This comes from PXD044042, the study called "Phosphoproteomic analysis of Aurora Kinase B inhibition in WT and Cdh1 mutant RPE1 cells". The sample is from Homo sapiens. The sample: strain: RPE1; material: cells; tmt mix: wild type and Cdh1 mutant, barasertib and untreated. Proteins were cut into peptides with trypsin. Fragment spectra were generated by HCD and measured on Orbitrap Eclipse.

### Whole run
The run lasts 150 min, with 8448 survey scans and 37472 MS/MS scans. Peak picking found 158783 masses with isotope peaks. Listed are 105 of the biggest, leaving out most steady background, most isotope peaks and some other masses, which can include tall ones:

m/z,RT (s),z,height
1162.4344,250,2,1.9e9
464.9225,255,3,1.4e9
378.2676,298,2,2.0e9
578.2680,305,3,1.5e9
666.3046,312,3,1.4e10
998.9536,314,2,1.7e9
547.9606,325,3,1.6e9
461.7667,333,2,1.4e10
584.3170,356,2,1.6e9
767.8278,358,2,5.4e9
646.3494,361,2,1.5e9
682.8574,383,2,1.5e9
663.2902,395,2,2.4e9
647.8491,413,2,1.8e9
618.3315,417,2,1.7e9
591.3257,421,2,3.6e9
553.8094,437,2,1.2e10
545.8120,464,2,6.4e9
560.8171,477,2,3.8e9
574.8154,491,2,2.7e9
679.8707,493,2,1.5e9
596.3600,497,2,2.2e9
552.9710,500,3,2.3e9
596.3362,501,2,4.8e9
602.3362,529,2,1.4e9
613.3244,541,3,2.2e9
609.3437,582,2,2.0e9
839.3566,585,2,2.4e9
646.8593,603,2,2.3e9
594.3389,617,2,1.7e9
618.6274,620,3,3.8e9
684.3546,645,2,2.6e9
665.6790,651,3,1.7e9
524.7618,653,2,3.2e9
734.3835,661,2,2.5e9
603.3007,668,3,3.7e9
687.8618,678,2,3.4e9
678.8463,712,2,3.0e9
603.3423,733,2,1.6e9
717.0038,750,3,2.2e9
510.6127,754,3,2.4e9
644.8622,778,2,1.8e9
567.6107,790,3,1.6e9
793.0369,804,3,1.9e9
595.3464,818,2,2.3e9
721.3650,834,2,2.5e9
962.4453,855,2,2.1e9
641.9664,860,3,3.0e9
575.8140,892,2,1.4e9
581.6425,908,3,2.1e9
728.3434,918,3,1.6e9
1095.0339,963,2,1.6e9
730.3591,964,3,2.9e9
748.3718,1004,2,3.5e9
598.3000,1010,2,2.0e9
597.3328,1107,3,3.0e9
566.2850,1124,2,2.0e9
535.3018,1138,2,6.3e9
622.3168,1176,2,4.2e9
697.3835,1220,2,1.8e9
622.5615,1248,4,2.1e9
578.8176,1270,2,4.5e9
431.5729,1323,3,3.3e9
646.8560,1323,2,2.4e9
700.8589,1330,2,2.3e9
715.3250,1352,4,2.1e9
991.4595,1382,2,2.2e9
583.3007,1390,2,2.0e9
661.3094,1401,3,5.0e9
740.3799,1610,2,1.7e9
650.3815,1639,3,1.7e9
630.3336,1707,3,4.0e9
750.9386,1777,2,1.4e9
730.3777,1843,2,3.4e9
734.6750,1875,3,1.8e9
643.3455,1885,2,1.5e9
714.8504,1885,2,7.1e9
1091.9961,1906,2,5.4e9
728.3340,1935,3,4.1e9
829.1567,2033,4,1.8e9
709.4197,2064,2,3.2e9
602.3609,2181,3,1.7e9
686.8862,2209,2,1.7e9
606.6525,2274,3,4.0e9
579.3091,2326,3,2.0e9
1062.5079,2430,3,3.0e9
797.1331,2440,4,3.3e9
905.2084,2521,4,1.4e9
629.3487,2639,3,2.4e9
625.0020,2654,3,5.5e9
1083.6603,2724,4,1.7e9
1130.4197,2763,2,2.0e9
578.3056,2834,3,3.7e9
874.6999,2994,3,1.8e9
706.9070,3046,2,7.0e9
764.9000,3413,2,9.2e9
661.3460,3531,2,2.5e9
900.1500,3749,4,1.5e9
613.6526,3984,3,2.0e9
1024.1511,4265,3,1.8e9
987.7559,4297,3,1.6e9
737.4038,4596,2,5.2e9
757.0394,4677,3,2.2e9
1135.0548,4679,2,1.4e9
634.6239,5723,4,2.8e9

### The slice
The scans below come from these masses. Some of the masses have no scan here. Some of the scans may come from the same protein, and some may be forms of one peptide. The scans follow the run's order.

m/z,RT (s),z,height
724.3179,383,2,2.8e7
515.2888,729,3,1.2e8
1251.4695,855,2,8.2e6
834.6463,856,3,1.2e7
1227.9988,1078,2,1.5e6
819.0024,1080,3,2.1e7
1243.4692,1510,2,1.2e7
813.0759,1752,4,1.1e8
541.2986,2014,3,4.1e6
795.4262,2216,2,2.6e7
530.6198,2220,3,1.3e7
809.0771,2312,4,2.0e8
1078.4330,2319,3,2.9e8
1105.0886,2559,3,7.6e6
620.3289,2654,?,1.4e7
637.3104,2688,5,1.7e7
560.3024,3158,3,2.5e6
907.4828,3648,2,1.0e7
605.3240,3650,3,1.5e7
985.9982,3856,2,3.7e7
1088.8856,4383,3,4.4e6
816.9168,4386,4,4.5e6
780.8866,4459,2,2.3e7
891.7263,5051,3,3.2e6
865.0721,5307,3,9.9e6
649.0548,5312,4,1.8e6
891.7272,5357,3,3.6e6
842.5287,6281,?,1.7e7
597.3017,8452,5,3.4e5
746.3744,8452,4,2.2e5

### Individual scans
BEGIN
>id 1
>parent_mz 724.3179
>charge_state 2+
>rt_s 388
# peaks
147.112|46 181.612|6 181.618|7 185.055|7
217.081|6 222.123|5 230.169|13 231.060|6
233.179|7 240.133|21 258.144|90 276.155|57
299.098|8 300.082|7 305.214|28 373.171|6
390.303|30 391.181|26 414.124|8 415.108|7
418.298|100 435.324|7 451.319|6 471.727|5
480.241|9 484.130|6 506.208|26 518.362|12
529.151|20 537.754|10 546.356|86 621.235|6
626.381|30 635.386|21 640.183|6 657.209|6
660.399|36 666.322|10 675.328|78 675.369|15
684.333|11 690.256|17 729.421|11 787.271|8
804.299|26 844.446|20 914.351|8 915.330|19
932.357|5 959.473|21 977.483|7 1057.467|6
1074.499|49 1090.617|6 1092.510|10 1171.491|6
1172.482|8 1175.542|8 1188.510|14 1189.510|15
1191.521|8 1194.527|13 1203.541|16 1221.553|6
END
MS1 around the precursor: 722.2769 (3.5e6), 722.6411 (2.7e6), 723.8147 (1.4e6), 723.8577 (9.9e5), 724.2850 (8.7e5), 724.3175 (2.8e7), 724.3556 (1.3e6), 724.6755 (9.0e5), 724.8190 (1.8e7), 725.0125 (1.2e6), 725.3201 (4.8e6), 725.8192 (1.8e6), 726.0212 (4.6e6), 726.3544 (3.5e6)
ID: none found

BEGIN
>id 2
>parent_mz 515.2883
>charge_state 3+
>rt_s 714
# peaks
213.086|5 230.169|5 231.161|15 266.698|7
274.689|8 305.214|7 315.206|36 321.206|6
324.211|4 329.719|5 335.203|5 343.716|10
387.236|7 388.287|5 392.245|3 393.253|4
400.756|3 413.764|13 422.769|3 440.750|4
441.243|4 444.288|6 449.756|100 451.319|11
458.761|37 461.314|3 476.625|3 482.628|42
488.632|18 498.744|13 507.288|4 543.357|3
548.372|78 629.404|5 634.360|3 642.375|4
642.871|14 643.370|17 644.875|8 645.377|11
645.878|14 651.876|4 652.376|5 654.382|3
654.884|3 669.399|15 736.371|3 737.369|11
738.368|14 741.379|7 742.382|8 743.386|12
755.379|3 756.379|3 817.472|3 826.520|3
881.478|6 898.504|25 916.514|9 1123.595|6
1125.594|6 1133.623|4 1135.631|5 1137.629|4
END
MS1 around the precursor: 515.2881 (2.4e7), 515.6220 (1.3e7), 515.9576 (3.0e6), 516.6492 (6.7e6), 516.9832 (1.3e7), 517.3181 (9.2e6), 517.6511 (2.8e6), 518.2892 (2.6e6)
ID: [TMTpro]-MRASMDPK[TMTpro]
Est. probability: 60%
Other possibilities: [TMTpro]-RMASMDPK[TMTpro], 10%
From: Deoxynucleotidyltransferase terminal-interacting protein 2 (DNTTIP2, Q5QJE6), if the peptide is right
Peak annotations for the leading candidate:
548.37 → y2
498.74 → b6++
451.32 → y1
645.38 → b3-H2O
274.69 → y2++
305.21 → tag ion
881.48 → b5
441.24 → b5++

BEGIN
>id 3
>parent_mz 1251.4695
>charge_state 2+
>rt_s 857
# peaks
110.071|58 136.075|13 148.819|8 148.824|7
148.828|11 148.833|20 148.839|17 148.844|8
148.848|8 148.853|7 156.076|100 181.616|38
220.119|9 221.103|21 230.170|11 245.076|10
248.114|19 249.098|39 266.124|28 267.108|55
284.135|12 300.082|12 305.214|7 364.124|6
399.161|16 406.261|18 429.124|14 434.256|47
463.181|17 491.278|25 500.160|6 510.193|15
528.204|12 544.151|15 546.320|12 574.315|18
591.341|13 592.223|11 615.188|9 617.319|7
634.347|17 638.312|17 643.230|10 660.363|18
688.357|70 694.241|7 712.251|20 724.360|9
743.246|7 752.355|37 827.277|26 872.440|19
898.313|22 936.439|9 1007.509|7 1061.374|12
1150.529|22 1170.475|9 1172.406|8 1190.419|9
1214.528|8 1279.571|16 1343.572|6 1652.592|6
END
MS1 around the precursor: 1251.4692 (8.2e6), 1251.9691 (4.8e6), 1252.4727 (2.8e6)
ID: [TMTpro]-EGM[Oxidation]NPSYDEYADS[Phospho]DEDQH
Est. probability: 99%
From: FACT complex subunit SSRP1 (SSRP1, Q08945)
Peak annotations:
156.08 → y1
688.36 → b4-CH4SO
110.07 → imm(H)
267.11 → y2-NH3
434.26 → b1
752.36 → b4
266.12 → y2-H2O
491.28 → b2
1150.53 → b8-CH4SO
898.31 → y8-H3PO4
712.25 → y6-H3PO4
872.44 → b6-CH4SO
406.26 → a1
574.32 → b3-CH4SO
463.18 → int PSYD
638.31 → b3
1279.57 → b9-CH4SO
399.16 → y3
510.19 → y4-H2O
136.08 → imm(Y)
528.20 → y4
1061.37 → y9-H3PO4
284.14 → y2
592.22 → int PSYDE
643.23 → y5
245.08 → int DE
724.36 → a4
936.44 → b6
1190.42 → y10-H3PO4
1214.53 → b8
305.21 → tag ion
1652.59 → y14-H3PO4
1343.57 → b9

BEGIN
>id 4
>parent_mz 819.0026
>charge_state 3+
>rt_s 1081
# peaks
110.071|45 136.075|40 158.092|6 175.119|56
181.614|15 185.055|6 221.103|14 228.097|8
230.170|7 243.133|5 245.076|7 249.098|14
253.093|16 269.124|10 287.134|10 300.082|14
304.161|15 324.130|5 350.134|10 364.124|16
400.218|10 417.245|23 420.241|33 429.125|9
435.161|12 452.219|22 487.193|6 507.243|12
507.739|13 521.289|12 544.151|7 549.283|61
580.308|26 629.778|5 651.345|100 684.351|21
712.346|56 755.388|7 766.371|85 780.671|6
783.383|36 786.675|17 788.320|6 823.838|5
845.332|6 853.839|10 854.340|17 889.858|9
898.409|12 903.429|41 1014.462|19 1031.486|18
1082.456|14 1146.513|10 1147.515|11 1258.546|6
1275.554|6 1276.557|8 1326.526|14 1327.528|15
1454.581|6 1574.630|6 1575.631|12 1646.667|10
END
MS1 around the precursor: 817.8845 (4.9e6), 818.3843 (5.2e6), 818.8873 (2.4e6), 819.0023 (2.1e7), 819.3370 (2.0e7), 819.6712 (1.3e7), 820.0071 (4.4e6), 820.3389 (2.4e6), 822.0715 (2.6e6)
ID: [TMTpro]-DEYADS[Phospho]DEDQHDAYLER
Est. probability: 99%
From: FACT complex subunit SSRP1 (SSRP1, Q08945)
Peak annotations:
651.35 → y5
766.37 → y6
549.28 → b2
175.12 → y1
712.35 → b3
110.07 → imm(H)
903.43 → y7
136.08 → imm(Y)
783.38 → b4
420.24 → b1
580.31 → y4
417.25 → y3
452.22 → y7++
684.35 → a3
1014.46 → y8-NH3
1031.49 → y8
854.34 → b12-H3PO4++ isotope
253.09 → int HD
304.16 → y2
1327.53 → b9-H3PO4 isotope
1326.53 → b9-H3PO4
1082.46 → b7-H3PO4
507.74 → y8-NH3++
507.24 → y8-H2O++
898.41 → b5
521.29 → a2
1575.63 → y13-H3PO4 isotope
1147.52 → y9 isotope
350.13 → int YAD
853.84 → b12-H3PO4++
287.13 → y2-NH3
1146.51 → y9
400.22 → y3-NH3
1276.56 → y10 isotope
245.08 → int DE
755.39 → a4
158.09 → y1-NH3
1574.63 → y13-H3PO4
1454.58 → b10-H3PO4
487.19 → int HDAY
1275.55 → y10
243.13 → int LE
324.13 → int HDA

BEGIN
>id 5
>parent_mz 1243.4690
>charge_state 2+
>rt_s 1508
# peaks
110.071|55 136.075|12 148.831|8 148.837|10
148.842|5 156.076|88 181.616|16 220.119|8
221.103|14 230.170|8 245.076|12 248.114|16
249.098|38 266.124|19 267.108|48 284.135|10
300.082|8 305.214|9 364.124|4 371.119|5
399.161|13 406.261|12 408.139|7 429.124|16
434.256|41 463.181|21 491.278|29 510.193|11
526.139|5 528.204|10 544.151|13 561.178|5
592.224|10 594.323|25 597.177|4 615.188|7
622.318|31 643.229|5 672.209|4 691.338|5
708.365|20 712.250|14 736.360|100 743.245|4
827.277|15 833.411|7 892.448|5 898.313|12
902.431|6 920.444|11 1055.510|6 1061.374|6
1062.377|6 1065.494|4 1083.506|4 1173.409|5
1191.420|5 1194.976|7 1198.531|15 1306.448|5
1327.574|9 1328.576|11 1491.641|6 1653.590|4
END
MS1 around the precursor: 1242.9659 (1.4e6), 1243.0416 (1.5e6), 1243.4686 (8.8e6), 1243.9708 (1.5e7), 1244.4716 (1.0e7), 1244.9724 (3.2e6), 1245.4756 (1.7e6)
Against scan 3, the neutral mass is about 16.00 Da lighter. Shared peaks include that scan's b1, b2, y1, y2, y3, y4 and y5. Moved by the same mass: that scan's b3 to 622.32, b4 to 736.36, b6 to 920.44, b8 to 1198.53, b9 to 1327.57.
ID: [TMTpro]-EGMNPSYDEYADS[Phospho]DEDQH
Est. probability: 99%
From: FACT complex subunit SSRP1 (SSRP1, Q08945)
Peak annotations:
736.36 → b4
156.08 → y1
110.07 → imm(H)
267.11 → y2-NH3
434.26 → b1
622.32 → b3
491.28 → b2
594.32 → a3
463.18 → int PSYD
708.37 → a4
266.12 → y2-H2O
1198.53 → b8
712.25 → y6-H3PO4
399.16 → y3
406.26 → a1
898.31 → y8-H3PO4
136.08 → imm(Y)
245.08 → int DE
1328.58 → b9 isotope
920.44 → b6
510.19 → y4-H2O
284.14 → y2
528.20 → y4
592.22 → int PSYDE
1327.57 → b9
305.21 → tag ion
833.41 → b5
408.14 → int YDE
1062.38 → y9-H3PO4 isotope
902.43 → b6-H2O
1061.37 → y9-H3PO4
1055.51 → a7
892.45 → a6
643.23 → y5
1065.49 → b7-H2O
1083.51 → b7

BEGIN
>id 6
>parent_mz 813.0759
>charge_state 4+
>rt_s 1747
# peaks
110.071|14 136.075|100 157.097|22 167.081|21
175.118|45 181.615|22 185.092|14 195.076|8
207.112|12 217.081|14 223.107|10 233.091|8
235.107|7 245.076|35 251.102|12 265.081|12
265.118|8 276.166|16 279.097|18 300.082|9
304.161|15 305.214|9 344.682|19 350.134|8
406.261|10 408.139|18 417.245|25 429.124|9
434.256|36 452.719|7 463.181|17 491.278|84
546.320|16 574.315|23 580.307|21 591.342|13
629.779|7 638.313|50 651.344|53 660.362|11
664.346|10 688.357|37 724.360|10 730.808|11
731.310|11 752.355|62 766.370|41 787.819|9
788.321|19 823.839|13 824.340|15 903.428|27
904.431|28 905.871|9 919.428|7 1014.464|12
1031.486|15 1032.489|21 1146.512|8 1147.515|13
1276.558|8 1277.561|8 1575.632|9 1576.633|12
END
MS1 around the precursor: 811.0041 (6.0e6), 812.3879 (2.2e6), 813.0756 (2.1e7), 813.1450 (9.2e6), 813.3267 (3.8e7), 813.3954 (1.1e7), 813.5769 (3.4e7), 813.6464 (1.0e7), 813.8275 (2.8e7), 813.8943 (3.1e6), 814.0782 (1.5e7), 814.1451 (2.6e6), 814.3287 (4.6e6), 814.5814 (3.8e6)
Relative to scan 3, this peptide measures about 747.35 Da heavier. Recurring here: that scan's b1, b2, b3 and b4. Shifted by that mass: scan 3's y1 to 903.43 (y7 here), y2 to 1031.49 (y8 here), y3 to 1146.51 (y9 here).
ID: [TMTpro]-EGM[Oxidation]NPSYDEYADS[Phospho]DEDQHDAYLER
Est. probability: 80%
Other possibilities: [TMTpro]-EGM[Oxidation]NPS[Phospho]YDEYADSDEDQHDAYLER, 10%
From: FACT complex subunit SSRP1 (SSRP1, Q08945)
Peak annotations for the leading candidate:
136.08 → imm(Y)
491.28 → b2
752.36 → b4
651.34 → y5
638.31 → b3
175.12 → y1
766.37 → y6
688.36 → b4-CH4SO
434.26 → b1
245.08 → int DE
904.43 → y7 isotope
903.43 → y7
417.25 → y3
574.32 → b3-CH4SO
157.10 → int PS-CO
580.31 → y4
167.08 → int PS-H2O
408.14 → int YDE
279.10 → int YD
463.18 → int PSYD
304.16 → y2
1031.49 → y8
185.09 → int PS
110.07 → imm(H)
217.08 → int DE-CO
207.11 → int YA-CO
251.10 → int SY
1014.46 → y8-NH3
406.26 → a1
724.36 → a4
223.11 → int SY-CO
787.82 → y13-H3PO4++
305.21 → tag ion
233.09 → int SY-H2O
350.13 → int YAD
1146.51 → y9
235.11 → int YA

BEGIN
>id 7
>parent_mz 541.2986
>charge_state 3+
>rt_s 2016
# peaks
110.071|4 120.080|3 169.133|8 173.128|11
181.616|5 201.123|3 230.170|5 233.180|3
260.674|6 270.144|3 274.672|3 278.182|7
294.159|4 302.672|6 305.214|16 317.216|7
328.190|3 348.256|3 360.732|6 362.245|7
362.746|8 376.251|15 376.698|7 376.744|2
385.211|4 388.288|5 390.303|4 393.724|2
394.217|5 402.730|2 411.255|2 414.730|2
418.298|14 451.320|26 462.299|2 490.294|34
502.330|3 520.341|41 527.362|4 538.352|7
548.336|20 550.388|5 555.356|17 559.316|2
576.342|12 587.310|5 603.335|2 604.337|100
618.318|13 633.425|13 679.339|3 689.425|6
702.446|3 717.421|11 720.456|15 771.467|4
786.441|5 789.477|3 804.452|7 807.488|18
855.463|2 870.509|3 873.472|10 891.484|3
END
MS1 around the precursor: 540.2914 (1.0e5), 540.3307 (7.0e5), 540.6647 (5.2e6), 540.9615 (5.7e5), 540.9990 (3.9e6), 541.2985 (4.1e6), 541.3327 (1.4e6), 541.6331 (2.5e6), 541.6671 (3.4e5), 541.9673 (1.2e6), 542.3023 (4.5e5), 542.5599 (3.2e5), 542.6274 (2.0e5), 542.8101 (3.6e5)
ID: [TMTpro]-ANNLSSLS[Phospho]K[TMTpro]
Est. probability: 99%
From: Vesicle-trafficking protein SEC22b (SEC22B, O75396)
Peak annotations:
604.34 → b3
520.34 → y2-H3PO4
490.29 → b2
451.32 → y1
807.49 → y5-H3PO4
305.21 → tag ion
376.25 → b1
720.46 → y4-H3PO4
618.32 → y2
633.43 → y3-H3PO4
576.34 → a3
717.42 → b4
173.13 → int LS-CO
873.47 → b6-H2O
804.45 → b5
317.22 → y3-H3PO4++
689.43 → a4
260.67 → y2-H3PO4++
360.73 → y4-H3PO4++
786.44 → b5-H2O
587.31 → b3-NH3
891.48 → b6
348.26 → a1
201.12 → int LS
462.30 → a2

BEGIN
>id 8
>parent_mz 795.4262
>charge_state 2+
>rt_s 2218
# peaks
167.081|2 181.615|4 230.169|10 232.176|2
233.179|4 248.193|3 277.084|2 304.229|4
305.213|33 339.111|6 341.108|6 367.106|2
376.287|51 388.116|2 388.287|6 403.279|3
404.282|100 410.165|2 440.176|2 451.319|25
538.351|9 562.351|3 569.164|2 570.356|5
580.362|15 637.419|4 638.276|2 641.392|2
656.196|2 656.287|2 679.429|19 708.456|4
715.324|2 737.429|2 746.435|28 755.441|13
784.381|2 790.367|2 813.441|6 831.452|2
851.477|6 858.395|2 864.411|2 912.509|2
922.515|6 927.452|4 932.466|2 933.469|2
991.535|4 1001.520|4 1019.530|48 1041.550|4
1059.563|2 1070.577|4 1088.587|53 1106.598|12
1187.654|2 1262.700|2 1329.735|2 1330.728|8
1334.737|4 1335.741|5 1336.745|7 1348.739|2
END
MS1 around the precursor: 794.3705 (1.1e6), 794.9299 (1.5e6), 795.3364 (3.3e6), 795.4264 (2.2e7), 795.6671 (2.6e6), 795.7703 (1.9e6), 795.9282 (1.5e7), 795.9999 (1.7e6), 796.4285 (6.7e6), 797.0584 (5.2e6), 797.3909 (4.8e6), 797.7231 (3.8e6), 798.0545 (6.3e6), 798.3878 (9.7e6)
ID: [TMTpro]-VPS[Phospho]AGDVEK[TMTpro]
Est. probability: 99%
From: Mitochondrial import receptor subunit TOM34 (TOMM34, Q15785)
Peak annotations:
404.28 → b1
1088.59 → y8-H3PO4
376.29 → a1
305.21 → tag ion
746.44 → precursor-H3PO4++
451.32 → y1
679.43 → y3
580.36 → y2
813.44 → b6-H3PO4
851.48 → y5
922.52 → y6
570.36 → b3-H3PO4
991.54 → y7-H3PO4
1041.55 → b8-H3PO4
562.35 → y2-H2O
641.39 → b4-H3PO4
912.51 → b7-H3PO4

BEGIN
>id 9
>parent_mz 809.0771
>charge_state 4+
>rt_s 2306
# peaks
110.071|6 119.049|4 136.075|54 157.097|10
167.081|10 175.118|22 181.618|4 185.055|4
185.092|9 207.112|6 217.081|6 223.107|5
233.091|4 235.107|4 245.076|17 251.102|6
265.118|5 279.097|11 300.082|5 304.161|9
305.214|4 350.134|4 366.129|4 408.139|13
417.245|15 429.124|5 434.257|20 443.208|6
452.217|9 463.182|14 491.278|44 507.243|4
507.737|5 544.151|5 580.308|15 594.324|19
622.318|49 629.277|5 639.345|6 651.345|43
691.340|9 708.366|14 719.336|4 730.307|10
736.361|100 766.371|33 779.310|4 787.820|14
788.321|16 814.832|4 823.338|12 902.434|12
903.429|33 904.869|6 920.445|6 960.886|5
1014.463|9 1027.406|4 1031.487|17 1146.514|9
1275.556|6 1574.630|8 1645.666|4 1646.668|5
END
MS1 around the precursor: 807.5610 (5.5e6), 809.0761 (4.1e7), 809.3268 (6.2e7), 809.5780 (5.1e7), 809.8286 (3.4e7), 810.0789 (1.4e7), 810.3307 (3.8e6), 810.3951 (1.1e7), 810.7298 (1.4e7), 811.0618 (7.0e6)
Compared with scan 5, this peptide measures about 747.36 Da heavier. The peaks in common include that scan's b1, b2, b3, b4 and b6. Moved by the same mass: scan 5's y1 to 903.43 (y7 here), y2 to 1031.49 (y8 here), y3 to 1146.51 (y9 here), y4 to 1275.56 (y10 here).
ID: [TMTpro]-EGMNPSYDEYADS[Phospho]DEDQHDAYLER
Est. probability: 99%
From: FACT complex subunit SSRP1 (SSRP1, Q08945)
Peak annotations:
736.36 → b4
136.08 → imm(Y)
622.32 → b3
491.28 → b2
651.35 → y5
766.37 → y6
903.43 → y7
175.12 → y1
434.26 → b1
594.32 → a3
245.08 → int DE
1031.49 → y8
788.32 → y13-H3PO4++ isotope
417.25 → y3
580.31 → y4
463.18 → int PSYD
787.82 → y13-H3PO4++
708.37 → a4
408.14 → int YDE
902.43 → b6-H2O
823.34 → y14-H3PO4++
279.10 → int YD
167.08 → int PS-H2O
157.10 → int PS-CO
730.31 → y12-H3PO4++
304.16 → y2
1146.51 → y9
452.22 → y7++
1014.46 → y8-NH3
185.09 → int PS
1574.63 → y13-H3PO4
1275.56 → y10
904.87 → y15-H3PO4++
920.45 → b6
251.10 → int SY
217.08 → int DE-CO
207.11 → int YA-CO
110.07 → imm(H)
223.11 → int SY-CO
1646.67 → y14-H3PO4 isotope
507.74 → y8-NH3++
629.28 → y10-H2O++
366.13 → int SYD
1645.67 → y14-H3PO4
233.09 → int SY-H2O
507.24 → y8-H2O++
350.13 → int YAD
235.11 → int YA
305.21 → tag ion
719.34 → b4-NH3

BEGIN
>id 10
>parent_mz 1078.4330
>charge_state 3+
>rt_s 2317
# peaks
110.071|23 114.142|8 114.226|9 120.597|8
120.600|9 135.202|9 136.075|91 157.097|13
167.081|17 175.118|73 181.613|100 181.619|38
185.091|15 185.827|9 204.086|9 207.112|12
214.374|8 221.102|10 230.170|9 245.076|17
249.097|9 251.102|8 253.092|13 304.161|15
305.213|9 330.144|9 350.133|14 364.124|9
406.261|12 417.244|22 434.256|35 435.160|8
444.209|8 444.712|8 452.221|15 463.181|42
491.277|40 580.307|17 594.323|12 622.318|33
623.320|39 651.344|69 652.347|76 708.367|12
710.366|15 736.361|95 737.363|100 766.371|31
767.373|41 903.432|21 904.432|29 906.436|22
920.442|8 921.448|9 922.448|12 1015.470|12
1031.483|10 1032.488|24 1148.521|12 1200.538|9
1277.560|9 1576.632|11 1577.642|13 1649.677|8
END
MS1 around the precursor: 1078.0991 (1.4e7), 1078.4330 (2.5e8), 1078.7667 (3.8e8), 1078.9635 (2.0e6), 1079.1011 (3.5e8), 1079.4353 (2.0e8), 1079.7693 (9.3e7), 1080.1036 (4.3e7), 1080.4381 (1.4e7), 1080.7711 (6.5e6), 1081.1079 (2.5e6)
ID: [TMTpro]-EGMNPSY[Phospho]DEYADSDEDQHDAYLER
Est. probability: 45%
Other possibilities: [TMTpro]-EGMNPSYDEYADS[Phospho]DEDQHDAYLER, 25%; [TMTpro]-EGMNPSYDEY[Phospho]ADSDEDQHDAYLER, 20%; [TMTpro]-EGMNPS[Phospho]YDEYADSDEDQHDAYLER, 10%
From: FACT complex subunit SSRP1 (SSRP1, Q08945)
Peak annotations for the leading candidate:
736.36 → b4
136.08 → imm(Y)
175.12 → y1
651.34 → y5
491.28 → b2
434.26 → b1
622.32 → b3
766.37 → y6
110.07 → imm(H)
417.24 → y3
903.43 → y7
167.08 → int PS-H2O
580.31 → y4
245.08 → int DE
185.09 → int PS
304.16 → y2
452.22 → y7++
350.13 → int YAD
157.10 → int PS-CO
253.09 → int HD
708.37 → a4
594.32 → a3
406.26 → a1
1031.48 → y8
305.21 → tag ion
921.45 → b6 isotope
920.44 → b6

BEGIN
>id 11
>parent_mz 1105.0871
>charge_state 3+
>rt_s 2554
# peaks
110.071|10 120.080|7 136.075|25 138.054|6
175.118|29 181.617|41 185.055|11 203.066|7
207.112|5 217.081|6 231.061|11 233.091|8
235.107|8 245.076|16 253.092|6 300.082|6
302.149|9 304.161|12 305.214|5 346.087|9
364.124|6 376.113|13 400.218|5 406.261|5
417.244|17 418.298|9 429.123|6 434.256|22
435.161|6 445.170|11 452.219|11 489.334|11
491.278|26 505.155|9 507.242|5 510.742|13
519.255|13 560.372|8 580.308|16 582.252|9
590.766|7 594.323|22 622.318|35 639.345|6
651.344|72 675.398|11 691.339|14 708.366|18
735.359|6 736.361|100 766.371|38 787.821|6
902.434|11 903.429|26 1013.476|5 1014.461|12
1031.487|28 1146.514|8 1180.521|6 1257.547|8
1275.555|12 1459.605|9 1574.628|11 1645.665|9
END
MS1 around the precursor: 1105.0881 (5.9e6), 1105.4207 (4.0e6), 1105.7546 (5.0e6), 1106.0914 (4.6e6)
Relative to scan 9, the neutral mass is about 79.96 Da heavier. The peaks in common include scan 9's y4, y5, y6, y7, y7++, y8, y9 and y10.
ID: [TMTpro]-EGMNPS[Phospho]YDEYADS[Phospho]DEDQHDAYLER
Est. probability: 98%
From: FACT complex subunit SSRP1 (SSRP1, Q08945)
Peak annotations:
736.36 → b4
651.34 → y5
766.37 → y6
622.32 → b3
175.12 → y1
1031.49 → y8
491.28 → b2
903.43 → y7
136.08 → imm(Y)
594.32 → a3
434.26 → b1
708.37 → a4
417.24 → y3
245.08 → int DE
580.31 → y4
1014.46 → y8-NH3
1275.56 → y10
304.16 → y2
902.43 → b6-H3PO4
1574.63 → y13-H3PO4
452.22 → y7++
110.07 → imm(H)
1645.67 → y14-H3PO4
1459.61 → y12-H3PO4
1146.51 → y9
235.11 → int YA
1257.55 → y10-H2O
253.09 → int HD
1180.52 → b8-H3PO4
787.82 → y13-H3PO4++
217.08 → int DE-CO
305.21 → tag ion
207.11 → int YA-CO
406.26 → a1
1013.48 → y8-H2O
507.24 → y8-H2O++
400.22 → y3-NH3

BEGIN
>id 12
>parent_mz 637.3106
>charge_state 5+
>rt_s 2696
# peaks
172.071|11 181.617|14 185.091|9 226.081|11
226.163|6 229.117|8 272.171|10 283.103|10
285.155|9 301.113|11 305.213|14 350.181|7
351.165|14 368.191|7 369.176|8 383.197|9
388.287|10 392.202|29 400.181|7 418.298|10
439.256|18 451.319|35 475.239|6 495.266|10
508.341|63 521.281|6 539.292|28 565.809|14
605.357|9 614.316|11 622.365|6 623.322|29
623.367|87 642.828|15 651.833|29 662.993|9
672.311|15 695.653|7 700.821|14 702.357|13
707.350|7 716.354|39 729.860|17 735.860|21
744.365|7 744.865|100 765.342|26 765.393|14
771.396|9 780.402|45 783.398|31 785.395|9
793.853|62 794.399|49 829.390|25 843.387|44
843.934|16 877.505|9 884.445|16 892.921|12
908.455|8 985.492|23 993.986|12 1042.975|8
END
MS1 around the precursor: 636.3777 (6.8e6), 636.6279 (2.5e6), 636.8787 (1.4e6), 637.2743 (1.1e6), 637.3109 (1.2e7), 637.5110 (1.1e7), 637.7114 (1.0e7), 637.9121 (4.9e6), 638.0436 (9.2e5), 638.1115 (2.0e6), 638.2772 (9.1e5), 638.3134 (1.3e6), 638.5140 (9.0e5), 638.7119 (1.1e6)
ID: unidentified

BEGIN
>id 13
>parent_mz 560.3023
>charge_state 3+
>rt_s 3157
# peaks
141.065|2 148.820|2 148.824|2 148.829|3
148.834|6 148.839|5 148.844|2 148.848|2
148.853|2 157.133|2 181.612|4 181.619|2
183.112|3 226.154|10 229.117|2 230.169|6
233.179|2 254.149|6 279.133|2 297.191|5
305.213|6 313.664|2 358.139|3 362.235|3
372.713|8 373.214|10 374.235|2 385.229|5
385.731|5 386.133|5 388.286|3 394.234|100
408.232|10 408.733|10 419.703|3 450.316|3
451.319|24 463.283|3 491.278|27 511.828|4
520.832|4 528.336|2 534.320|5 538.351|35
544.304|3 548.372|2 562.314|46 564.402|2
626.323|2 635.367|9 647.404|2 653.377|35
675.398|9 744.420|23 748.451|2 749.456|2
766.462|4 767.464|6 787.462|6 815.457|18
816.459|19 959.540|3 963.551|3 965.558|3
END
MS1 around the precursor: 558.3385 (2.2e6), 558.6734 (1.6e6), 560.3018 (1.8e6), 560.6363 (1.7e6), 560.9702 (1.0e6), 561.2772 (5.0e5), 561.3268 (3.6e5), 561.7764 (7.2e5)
ID: [TMTpro]-GEALS[Phospho]ALDSK[TMTpro]
Est. probability: 99%
From: Vesicle-trafficking protein SEC22b (SEC22B, O75396)
Peak annotations:
562.31 → b3
653.38 → y3
538.35 → y2
491.28 → b2
451.32 → y1
744.42 → b5-H3PO4
816.46 → b6-H3PO4 isotope
815.46 → b6-H3PO4
675.40 → b4
635.37 → y3-H2O
305.21 → tag ion
534.32 → a3
766.46 → y4
362.24 → b1
544.30 → b3-H2O
463.28 → a2
229.12 → int LD
647.40 → a4
748.45 → y4-H2O

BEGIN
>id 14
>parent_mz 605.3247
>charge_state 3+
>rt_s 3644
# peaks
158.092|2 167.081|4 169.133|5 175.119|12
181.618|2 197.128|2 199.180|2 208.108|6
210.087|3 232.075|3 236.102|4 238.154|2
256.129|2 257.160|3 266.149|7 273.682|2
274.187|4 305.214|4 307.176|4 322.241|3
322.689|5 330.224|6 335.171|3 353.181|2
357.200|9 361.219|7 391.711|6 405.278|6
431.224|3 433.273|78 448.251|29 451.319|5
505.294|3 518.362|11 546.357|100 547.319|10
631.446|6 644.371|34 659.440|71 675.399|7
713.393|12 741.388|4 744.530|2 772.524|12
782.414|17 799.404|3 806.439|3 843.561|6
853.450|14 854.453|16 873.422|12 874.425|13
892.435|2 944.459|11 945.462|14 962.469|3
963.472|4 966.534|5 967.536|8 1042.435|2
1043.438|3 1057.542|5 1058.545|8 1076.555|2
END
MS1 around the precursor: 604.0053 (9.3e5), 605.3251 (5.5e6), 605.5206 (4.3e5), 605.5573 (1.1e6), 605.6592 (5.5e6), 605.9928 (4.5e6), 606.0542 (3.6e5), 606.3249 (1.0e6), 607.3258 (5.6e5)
ID: [TMTpro]-QILIAC[Carbamidomethyl]S[Phospho]PVSSVR
Est. probability: 99%
From: Deoxynucleotidyltransferase terminal-interacting protein 2 (DNTTIP2, Q5QJE6)
Peak annotations:
546.36 → b2
433.27 → b1
659.44 → b3
644.37 → y6
448.25 → y4
874.43 → y8-H3PO4 isotope
772.52 → b4
873.42 → y8-H3PO4
175.12 → y1
713.39 → y7-H3PO4
944.46 → y9-H3PO4
518.36 → a2
547.32 → y5
357.20 → y7-H3PO4++
361.22 → y3
631.45 → a3
405.28 → a1
843.56 → b5
169.13 → int PV-CO
322.69 → y6++
1057.54 → y10-H3PO4
305.21 → tag ion
274.19 → y2
232.08 → int AC[Carbamidomethyl]
431.22 → y4-NH3
257.16 → y2-NH3
197.13 → int PV
1042.44 → y9
744.53 → a4
158.09 → y1-NH3

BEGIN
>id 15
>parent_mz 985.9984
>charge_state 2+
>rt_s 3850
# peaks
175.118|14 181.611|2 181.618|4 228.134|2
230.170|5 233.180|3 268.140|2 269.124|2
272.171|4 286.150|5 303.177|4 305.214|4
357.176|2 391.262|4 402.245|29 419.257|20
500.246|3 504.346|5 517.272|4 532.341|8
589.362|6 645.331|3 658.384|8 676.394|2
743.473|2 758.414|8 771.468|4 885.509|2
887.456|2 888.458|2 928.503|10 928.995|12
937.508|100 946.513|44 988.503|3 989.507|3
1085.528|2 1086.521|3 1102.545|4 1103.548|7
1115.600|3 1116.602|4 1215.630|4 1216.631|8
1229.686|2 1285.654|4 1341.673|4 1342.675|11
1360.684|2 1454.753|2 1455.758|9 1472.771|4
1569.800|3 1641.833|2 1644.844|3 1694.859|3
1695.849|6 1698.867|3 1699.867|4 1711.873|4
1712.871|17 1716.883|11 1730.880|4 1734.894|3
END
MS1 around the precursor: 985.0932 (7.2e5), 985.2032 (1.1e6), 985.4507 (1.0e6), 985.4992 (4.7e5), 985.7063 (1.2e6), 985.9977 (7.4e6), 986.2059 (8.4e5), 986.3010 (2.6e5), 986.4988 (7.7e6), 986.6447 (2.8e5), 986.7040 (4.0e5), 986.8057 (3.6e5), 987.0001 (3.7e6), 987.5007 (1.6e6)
ID: [TMTpro]-NLGS[Phospho]INTELQDVQR
Est. probability: 99%
From: Vesicle-trafficking protein SEC22b (SEC22B, O75396)
Peak annotations:
402.25 → y3
419.26 → b1
175.12 → y1
658.38 → b4-H3PO4
532.34 → b2
758.41 → y6
589.36 → b3
504.35 → a2
286.15 → y2-NH3
1102.55 → y9
517.27 → y4
771.47 → b5-H3PO4
1215.63 → y10
1116.60 → b8-H3PO4 isotope
1341.67 → y12-H3PO4
303.18 → y2
391.26 → a1
305.21 → tag ion
989.51 → y8 isotope
988.50 → y8
1115.60 → b8-H3PO4
500.25 → y4-NH3
645.33 → y5
885.51 → b6-H3PO4
357.18 → int LQD
1085.53 → y9-NH3
888.46 → y7 isotope
887.46 → y7
1454.75 → y13-H3PO4

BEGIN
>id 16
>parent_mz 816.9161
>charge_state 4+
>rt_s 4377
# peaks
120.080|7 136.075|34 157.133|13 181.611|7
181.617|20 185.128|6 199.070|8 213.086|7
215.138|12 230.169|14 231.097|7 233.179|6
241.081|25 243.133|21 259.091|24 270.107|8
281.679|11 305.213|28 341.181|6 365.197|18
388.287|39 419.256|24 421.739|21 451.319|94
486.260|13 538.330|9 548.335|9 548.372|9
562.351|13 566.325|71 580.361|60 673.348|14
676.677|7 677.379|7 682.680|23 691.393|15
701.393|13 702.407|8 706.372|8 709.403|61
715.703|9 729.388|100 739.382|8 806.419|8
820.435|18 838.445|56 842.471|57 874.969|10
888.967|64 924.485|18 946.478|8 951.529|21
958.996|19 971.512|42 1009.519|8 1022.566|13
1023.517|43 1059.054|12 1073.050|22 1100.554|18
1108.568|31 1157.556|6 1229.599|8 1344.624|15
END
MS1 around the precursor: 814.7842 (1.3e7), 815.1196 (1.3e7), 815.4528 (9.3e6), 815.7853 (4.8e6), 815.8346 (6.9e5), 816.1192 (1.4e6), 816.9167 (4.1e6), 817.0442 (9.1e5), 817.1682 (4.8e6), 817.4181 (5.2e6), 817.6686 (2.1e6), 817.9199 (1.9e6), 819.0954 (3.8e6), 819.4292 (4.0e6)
ID: [TMTpro]-NFYLEEEDK[TMTpro]AS[Phospho]EVAIEEEK[TMTpro]
Est. probability: 99%
From: Deoxynucleotidyltransferase terminal-interacting protein 2 (DNTTIP2, Q5QJE6)
Peak annotations:
729.39 → b3
451.32 → y1
566.33 → b2
888.97 → b9++
709.40 → y3
580.36 → y2
842.47 → b4
838.45 → y4
1023.52 → b12-H3PO4++
971.51 → b5
136.08 → imm(Y)
1108.57 → b14-H3PO4++
305.21 → tag ion
241.08 → int EE-H2O
259.09 → int EE
419.26 → b1
1073.05 → b13-H3PO4++
243.13 → int LE
951.53 → y5
959.00 → b11-H3PO4++
820.44 → y4-H2O
924.49 → b10++
1100.55 → b6
1344.62 → b8
691.39 → y3-H2O
1022.57 → y6
157.13 → int AI-CO
701.39 → a3
562.35 → y2-H2O
215.14 → int LE-CO
281.68 → y2-H2O++
538.33 → a2
548.34 → int DK[TMTpro]
1009.52 → y12-H2O++
806.42 → int EEDK[TMTpro]
1229.60 → b7
120.08 → imm(F)
231.10 → int EE-CO
677.38 → int EDK[TMTpro]
1157.56 → b14++
185.13 → int AI

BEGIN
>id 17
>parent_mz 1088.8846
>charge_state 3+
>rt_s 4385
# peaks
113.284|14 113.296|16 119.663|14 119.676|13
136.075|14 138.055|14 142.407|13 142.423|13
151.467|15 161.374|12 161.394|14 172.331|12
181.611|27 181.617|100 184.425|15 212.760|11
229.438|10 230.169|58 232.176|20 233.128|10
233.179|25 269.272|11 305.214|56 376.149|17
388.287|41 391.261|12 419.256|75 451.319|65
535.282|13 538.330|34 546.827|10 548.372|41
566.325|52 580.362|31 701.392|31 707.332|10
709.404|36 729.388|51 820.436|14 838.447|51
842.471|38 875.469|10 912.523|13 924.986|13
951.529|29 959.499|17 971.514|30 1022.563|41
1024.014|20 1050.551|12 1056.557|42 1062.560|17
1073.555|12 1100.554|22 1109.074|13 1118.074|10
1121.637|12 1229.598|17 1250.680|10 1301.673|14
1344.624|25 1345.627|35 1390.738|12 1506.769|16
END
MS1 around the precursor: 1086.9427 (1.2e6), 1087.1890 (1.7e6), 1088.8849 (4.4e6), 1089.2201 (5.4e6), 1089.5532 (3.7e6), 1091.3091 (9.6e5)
Same neutral mass as scan 16, in a different charge state and at about the same time. Shared peaks include scan 16's b7, b8, y1, y2, y3, y4, y5 and y6.
ID: [TMTpro]-NFYLEEEDK[TMTpro]AS[Phospho]EVAIEEEK[TMTpro]
Est. probability: 99%
From: Deoxynucleotidyltransferase terminal-interacting protein 2 (DNTTIP2, Q5QJE6)
Peak annotations:
419.26 → b1
451.32 → y1
305.21 → tag ion
566.33 → b2
729.39 → b3
838.45 → y4
1022.56 → y6
842.47 → b4
709.40 → y3
1345.63 → b8 isotope
538.33 → a2
701.39 → a3
580.36 → y2
971.51 → b5
951.53 → y5
1344.62 → b8
1100.55 → b6
1229.60 → b7
820.44 → y4-H2O
136.08 → imm(Y)
1390.74 → y10-H3PO4
391.26 → a1
1121.64 → y7
1250.68 → y8

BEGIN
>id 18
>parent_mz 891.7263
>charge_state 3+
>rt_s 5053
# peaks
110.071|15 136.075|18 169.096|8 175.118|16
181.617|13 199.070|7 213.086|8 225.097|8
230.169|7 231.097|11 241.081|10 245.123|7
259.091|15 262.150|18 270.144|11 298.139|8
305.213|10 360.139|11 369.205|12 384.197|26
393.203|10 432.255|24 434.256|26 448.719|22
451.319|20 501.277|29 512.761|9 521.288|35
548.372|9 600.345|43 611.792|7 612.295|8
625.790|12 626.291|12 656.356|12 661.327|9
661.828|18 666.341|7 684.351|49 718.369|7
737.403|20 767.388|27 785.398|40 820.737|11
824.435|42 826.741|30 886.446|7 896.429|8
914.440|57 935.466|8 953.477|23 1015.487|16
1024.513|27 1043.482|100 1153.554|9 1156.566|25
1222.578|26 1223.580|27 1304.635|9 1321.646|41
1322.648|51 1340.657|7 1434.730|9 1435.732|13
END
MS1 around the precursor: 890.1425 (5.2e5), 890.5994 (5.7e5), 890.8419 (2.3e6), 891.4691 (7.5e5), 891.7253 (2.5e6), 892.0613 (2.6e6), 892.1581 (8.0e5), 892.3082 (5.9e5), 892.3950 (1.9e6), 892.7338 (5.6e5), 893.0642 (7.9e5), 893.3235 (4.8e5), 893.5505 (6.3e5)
ID: [TMTpro]-ESYTEEIVS[Phospho]EAESHVS[Phospho]GISR
Est. probability: 99%
From: Deoxynucleotidyltransferase terminal-interacting protein 2 (DNTTIP2, Q5QJE6)
Peak annotations:
1043.48 → b6
914.44 → b5
684.35 → b3
600.35 → y6-H3PO4
824.44 → y8-H3PO4
785.40 → b4
521.29 → b2
501.28 → y5-H3PO4
767.39 → b4-H2O
1024.51 → y10-H3PO4
434.26 → b1
1156.57 → b7
432.26 → y4
953.48 → y9-H3PO4
737.40 → y7-H3PO4
262.15 → y2
136.08 → imm(Y)
1015.49 → a6
175.12 → y1
110.07 → imm(H)
259.09 → int EE
656.36 → a3
369.21 → y7-H3PO4++
360.14 → int TEE
231.10 → int TE
305.21 → tag ion
241.08 → int EE-H2O
1153.55 → y11-H3PO4
512.76 → y10-H3PO4++
896.43 → b5-H2O
213.09 → int TE-H2O
225.10 → int SH
666.34 → b3-H2O
886.45 → a5
245.12 → y2-NH3

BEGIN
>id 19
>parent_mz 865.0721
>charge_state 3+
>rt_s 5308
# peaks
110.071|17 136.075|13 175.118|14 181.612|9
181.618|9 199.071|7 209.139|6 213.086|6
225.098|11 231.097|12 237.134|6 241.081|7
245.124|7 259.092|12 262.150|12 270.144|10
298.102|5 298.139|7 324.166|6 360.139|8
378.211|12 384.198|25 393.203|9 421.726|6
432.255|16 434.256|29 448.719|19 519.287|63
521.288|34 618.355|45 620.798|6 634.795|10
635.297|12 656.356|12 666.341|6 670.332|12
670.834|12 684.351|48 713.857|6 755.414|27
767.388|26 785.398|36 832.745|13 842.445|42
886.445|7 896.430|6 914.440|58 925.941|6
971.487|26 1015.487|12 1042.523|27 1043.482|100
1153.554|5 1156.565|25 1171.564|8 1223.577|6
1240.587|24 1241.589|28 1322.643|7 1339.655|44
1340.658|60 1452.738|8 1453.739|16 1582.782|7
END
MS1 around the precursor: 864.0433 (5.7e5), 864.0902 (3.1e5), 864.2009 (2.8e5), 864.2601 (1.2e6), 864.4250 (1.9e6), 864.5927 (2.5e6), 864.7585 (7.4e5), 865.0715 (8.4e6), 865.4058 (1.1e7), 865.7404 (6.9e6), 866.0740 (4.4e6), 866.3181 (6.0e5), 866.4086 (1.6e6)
Relative to scan 18, this peptide measures about 79.96 Da lighter. Recurring here: scan 18's b3, b4, b5, b6, b7, y1, y2 and y4.
ID: [TMTpro]-ESYTEEIVS[Phospho]EAESHVSGISR
Est. probability: 99%
From: Deoxynucleotidyltransferase terminal-interacting protein 2 (DNTTIP2, Q5QJE6)
Peak annotations:
1043.48 → b6
519.29 → y5
1340.66 → y13-H3PO4 isotope
914.44 → b5
684.35 → b3
618.36 → y6
1339.66 → y13-H3PO4
842.45 → y8
785.40 → b4
521.29 → b2
434.26 → b1
1241.59 → y12-H3PO4 isotope
1042.52 → y10
755.41 → y7
971.49 → y9
767.39 → b4-H2O
1156.57 → b7
1240.59 → y12-H3PO4
110.07 → imm(H)
432.26 → y4
175.12 → y1
136.08 → imm(Y)
378.21 → y7++
670.83 → y13-H3PO4++ isotope
259.09 → int EE
262.15 → y2
1015.49 → a6
670.33 → y13-H3PO4++
656.36 → a3
231.10 → int TE
225.10 → int SH
1171.56 → y11
1452.74 → y14-H3PO4
360.14 → int TEE
245.12 → y2-NH3
886.45 → a5
241.08 → int EE-H2O
666.34 → b3-H2O
213.09 → int TE-H2O
896.43 → b5-H2O
421.73 → y8++
237.13 → int HV
324.17 → int SHV
620.80 → y12-H3PO4++
209.14 → int HV-CO
1153.55 → y11-H2O

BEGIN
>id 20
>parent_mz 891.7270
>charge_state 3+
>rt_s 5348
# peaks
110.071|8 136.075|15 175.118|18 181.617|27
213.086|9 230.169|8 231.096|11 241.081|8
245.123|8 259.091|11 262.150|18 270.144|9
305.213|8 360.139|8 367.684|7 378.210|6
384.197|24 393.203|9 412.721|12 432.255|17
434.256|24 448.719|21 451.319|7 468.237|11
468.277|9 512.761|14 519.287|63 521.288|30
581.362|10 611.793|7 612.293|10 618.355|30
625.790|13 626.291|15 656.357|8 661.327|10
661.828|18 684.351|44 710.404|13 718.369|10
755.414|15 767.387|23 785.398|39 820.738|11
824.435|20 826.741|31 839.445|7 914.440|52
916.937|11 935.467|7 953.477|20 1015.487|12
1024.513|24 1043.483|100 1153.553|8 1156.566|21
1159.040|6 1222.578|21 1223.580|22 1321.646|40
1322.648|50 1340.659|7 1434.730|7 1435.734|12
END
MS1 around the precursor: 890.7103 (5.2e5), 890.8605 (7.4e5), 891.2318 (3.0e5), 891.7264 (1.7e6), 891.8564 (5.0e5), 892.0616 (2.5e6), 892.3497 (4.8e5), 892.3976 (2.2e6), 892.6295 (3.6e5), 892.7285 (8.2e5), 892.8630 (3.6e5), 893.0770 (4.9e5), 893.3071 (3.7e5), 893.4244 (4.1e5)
Same precursor as scan 18, but 5 min later. A modification may sit on another residue here, which would move the fragments between the two sites. Recurring here: scan 18's b3, b4, b5, b6, b7, y1, y2 and y4.
ID: [TMTpro]-ESYTEEIVS[Phospho]EAES[Phospho]HVSGISR
Est. probability: 99%
From: Deoxynucleotidyltransferase terminal-interacting protein 2 (DNTTIP2, Q5QJE6)
Peak annotations:
1043.48 → b6
519.29 → y5
914.44 → b5
684.35 → b3
785.40 → b4
618.36 → y6
521.29 → b2
1024.51 → y10-H3PO4
434.26 → b1
767.39 → b4-H2O
1156.57 → b7
824.44 → y8-H3PO4
953.48 → y9-H3PO4
262.15 → y2
175.12 → y1
432.26 → y4
136.08 → imm(Y)
755.41 → y7
512.76 → y10-H3PO4++
1015.49 → a6
412.72 → y8-H3PO4++
231.10 → int TE
259.09 → int EE
213.09 → int TE-H2O
1153.55 → y11-H3PO4
110.07 → imm(H)
245.12 → y2-NH3
360.14 → int TEE
656.36 → a3
305.21 → tag ion
241.08 → int EE-H2O
378.21 → y7++

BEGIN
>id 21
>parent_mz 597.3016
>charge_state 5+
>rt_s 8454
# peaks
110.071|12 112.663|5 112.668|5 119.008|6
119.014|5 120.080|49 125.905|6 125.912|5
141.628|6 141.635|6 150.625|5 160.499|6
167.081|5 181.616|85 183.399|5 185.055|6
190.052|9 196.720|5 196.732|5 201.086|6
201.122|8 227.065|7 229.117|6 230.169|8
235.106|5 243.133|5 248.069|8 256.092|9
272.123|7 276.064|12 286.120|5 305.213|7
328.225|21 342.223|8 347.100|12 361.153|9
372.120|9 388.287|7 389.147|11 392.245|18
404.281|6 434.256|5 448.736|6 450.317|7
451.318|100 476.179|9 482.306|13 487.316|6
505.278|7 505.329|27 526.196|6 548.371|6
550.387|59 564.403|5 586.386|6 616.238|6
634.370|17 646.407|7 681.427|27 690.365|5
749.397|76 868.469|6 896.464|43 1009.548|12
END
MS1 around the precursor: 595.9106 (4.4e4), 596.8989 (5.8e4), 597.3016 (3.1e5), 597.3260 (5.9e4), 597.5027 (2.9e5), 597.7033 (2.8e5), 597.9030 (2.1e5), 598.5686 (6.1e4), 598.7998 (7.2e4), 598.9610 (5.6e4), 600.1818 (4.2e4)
ID: [TMTpro]-SIEDFISC[Carbamidomethyl]LDSAAEAC[Carbamidomethyl]DIMVK[TMTpro]
Est. probability: 90%
From: E3 UFM1-protein ligase 1 (UFL1, O94874)
Peak annotations:
451.32 → y1
749.40 → b4
550.39 → y2
120.08 → imm(F)
896.46 → b5
505.33 → b2
681.43 → y3
392.25 → b1
634.37 → b3
276.06 → int C[Carbamidomethyl]D
1009.55 → b6
347.10 → int AC[Carbamidomethyl]D
389.15 → int C[Carbamidomethyl]LD
476.18 → int SC[Carbamidomethyl]LD
361.15 → int ISC[Carbamidomethyl]
248.07 → int SC[Carbamidomethyl]
201.12 → int IS
305.21 → tag ion
272.12 → int AAE
487.32 → b2-H2O
201.09 → int AE
229.12 → int LD
868.47 → a5
243.13 → int IE

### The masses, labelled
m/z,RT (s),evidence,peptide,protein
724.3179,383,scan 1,no label,-
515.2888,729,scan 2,[TMTpro]-MRASMDPK[TMTpro] (uncertain),"DNTTIP2, if the peptide is right"
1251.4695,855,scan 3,[TMTpro]-EGM[Oxidation]NPSYDEYADS[Phospho]DEDQH,SSRP1
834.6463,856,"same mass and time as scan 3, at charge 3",[TMTpro]-EGM[Oxidation]NPSYDEYADS[Phospho]DEDQH,SSRP1
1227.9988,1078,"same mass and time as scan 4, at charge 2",[TMTpro]-DEYADS[Phospho]DEDQHDAYLER,SSRP1
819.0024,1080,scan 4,[TMTpro]-DEYADS[Phospho]DEDQHDAYLER,SSRP1
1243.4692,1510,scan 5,[TMTpro]-EGMNPSYDEYADS[Phospho]DEDQH,SSRP1
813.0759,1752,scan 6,[TMTpro]-EGM[Oxidation]NPSYDEYADS[Phospho]DEDQHDAYLER (site uncertain),SSRP1
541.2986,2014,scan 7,[TMTpro]-ANNLSSLS[Phospho]K[TMTpro],SEC22B
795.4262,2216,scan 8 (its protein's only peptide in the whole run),[TMTpro]-VPS[Phospho]AGDVEK[TMTpro],TOMM34 (rests on one peptide)
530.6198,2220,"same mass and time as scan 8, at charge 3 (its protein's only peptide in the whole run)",[TMTpro]-VPS[Phospho]AGDVEK[TMTpro],TOMM34 (rests on one peptide)
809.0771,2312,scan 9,[TMTpro]-EGMNPSYDEYADS[Phospho]DEDQHDAYLER,SSRP1
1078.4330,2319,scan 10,[TMTpro]-EGMNPSY[Phospho]DEYADSDEDQHDAYLER (site uncertain),SSRP1
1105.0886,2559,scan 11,[TMTpro]-EGMNPS[Phospho]YDEYADS[Phospho]DEDQHDAYLER,SSRP1
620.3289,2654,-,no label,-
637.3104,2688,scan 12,no label,-
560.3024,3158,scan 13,[TMTpro]-GEALS[Phospho]ALDSK[TMTpro],SEC22B
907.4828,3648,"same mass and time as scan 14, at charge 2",[TMTpro]-QILIAC[Carbamidomethyl]S[Phospho]PVSSVR,DNTTIP2
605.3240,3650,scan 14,[TMTpro]-QILIAC[Carbamidomethyl]S[Phospho]PVSSVR,DNTTIP2
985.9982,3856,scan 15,[TMTpro]-NLGS[Phospho]INTELQDVQR,SEC22B
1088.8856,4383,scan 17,[TMTpro]-NFYLEEEDK[TMTpro]AS[Phospho]EVAIEEEK[TMTpro],DNTTIP2
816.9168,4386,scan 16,[TMTpro]-NFYLEEEDK[TMTpro]AS[Phospho]EVAIEEEK[TMTpro],DNTTIP2
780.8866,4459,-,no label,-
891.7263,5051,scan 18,[TMTpro]-ESYTEEIVS[Phospho]EAESHVS[Phospho]GISR,DNTTIP2
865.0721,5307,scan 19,[TMTpro]-ESYTEEIVS[Phospho]EAESHVSGISR,DNTTIP2
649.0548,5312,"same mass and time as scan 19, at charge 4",[TMTpro]-ESYTEEIVS[Phospho]EAESHVSGISR,DNTTIP2
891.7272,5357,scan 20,[TMTpro]-ESYTEEIVS[Phospho]EAES[Phospho]HVSGISR,DNTTIP2
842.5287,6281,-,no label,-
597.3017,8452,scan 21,[TMTpro]-SIEDFISC[Carbamidomethyl]LDSAAEAC[Carbamidomethyl]DIMVK[TMTpro],UFL1
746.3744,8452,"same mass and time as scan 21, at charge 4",[TMTpro]-SIEDFISC[Carbamidomethyl]LDSAAEAC[Carbamidomethyl]DIMVK[TMTpro],UFL1

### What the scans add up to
- Scans 3, 4, 5, 6, 9, 10 and 11: 3 peptides of FACT complex subunit SSRP1 (SSRP1, Q08945). These scans cover residues 432-455 of its 709 residues.
- Scans 7, 13 and 15: 3 peptides of Vesicle-trafficking protein SEC22b (SEC22B, O75396). These scans cover residues 134-147 and 160-178 of its 215 residues.
- Scans 14, 16, 17, 18, 19 and 20: 3 peptides of Deoxynucleotidyltransferase terminal-interacting protein 2 (DNTTIP2, Q5QJE6). These scans cover residues 111-123, 133-152 and 502-520 of its 756 residues. Scan 2 may belong here too.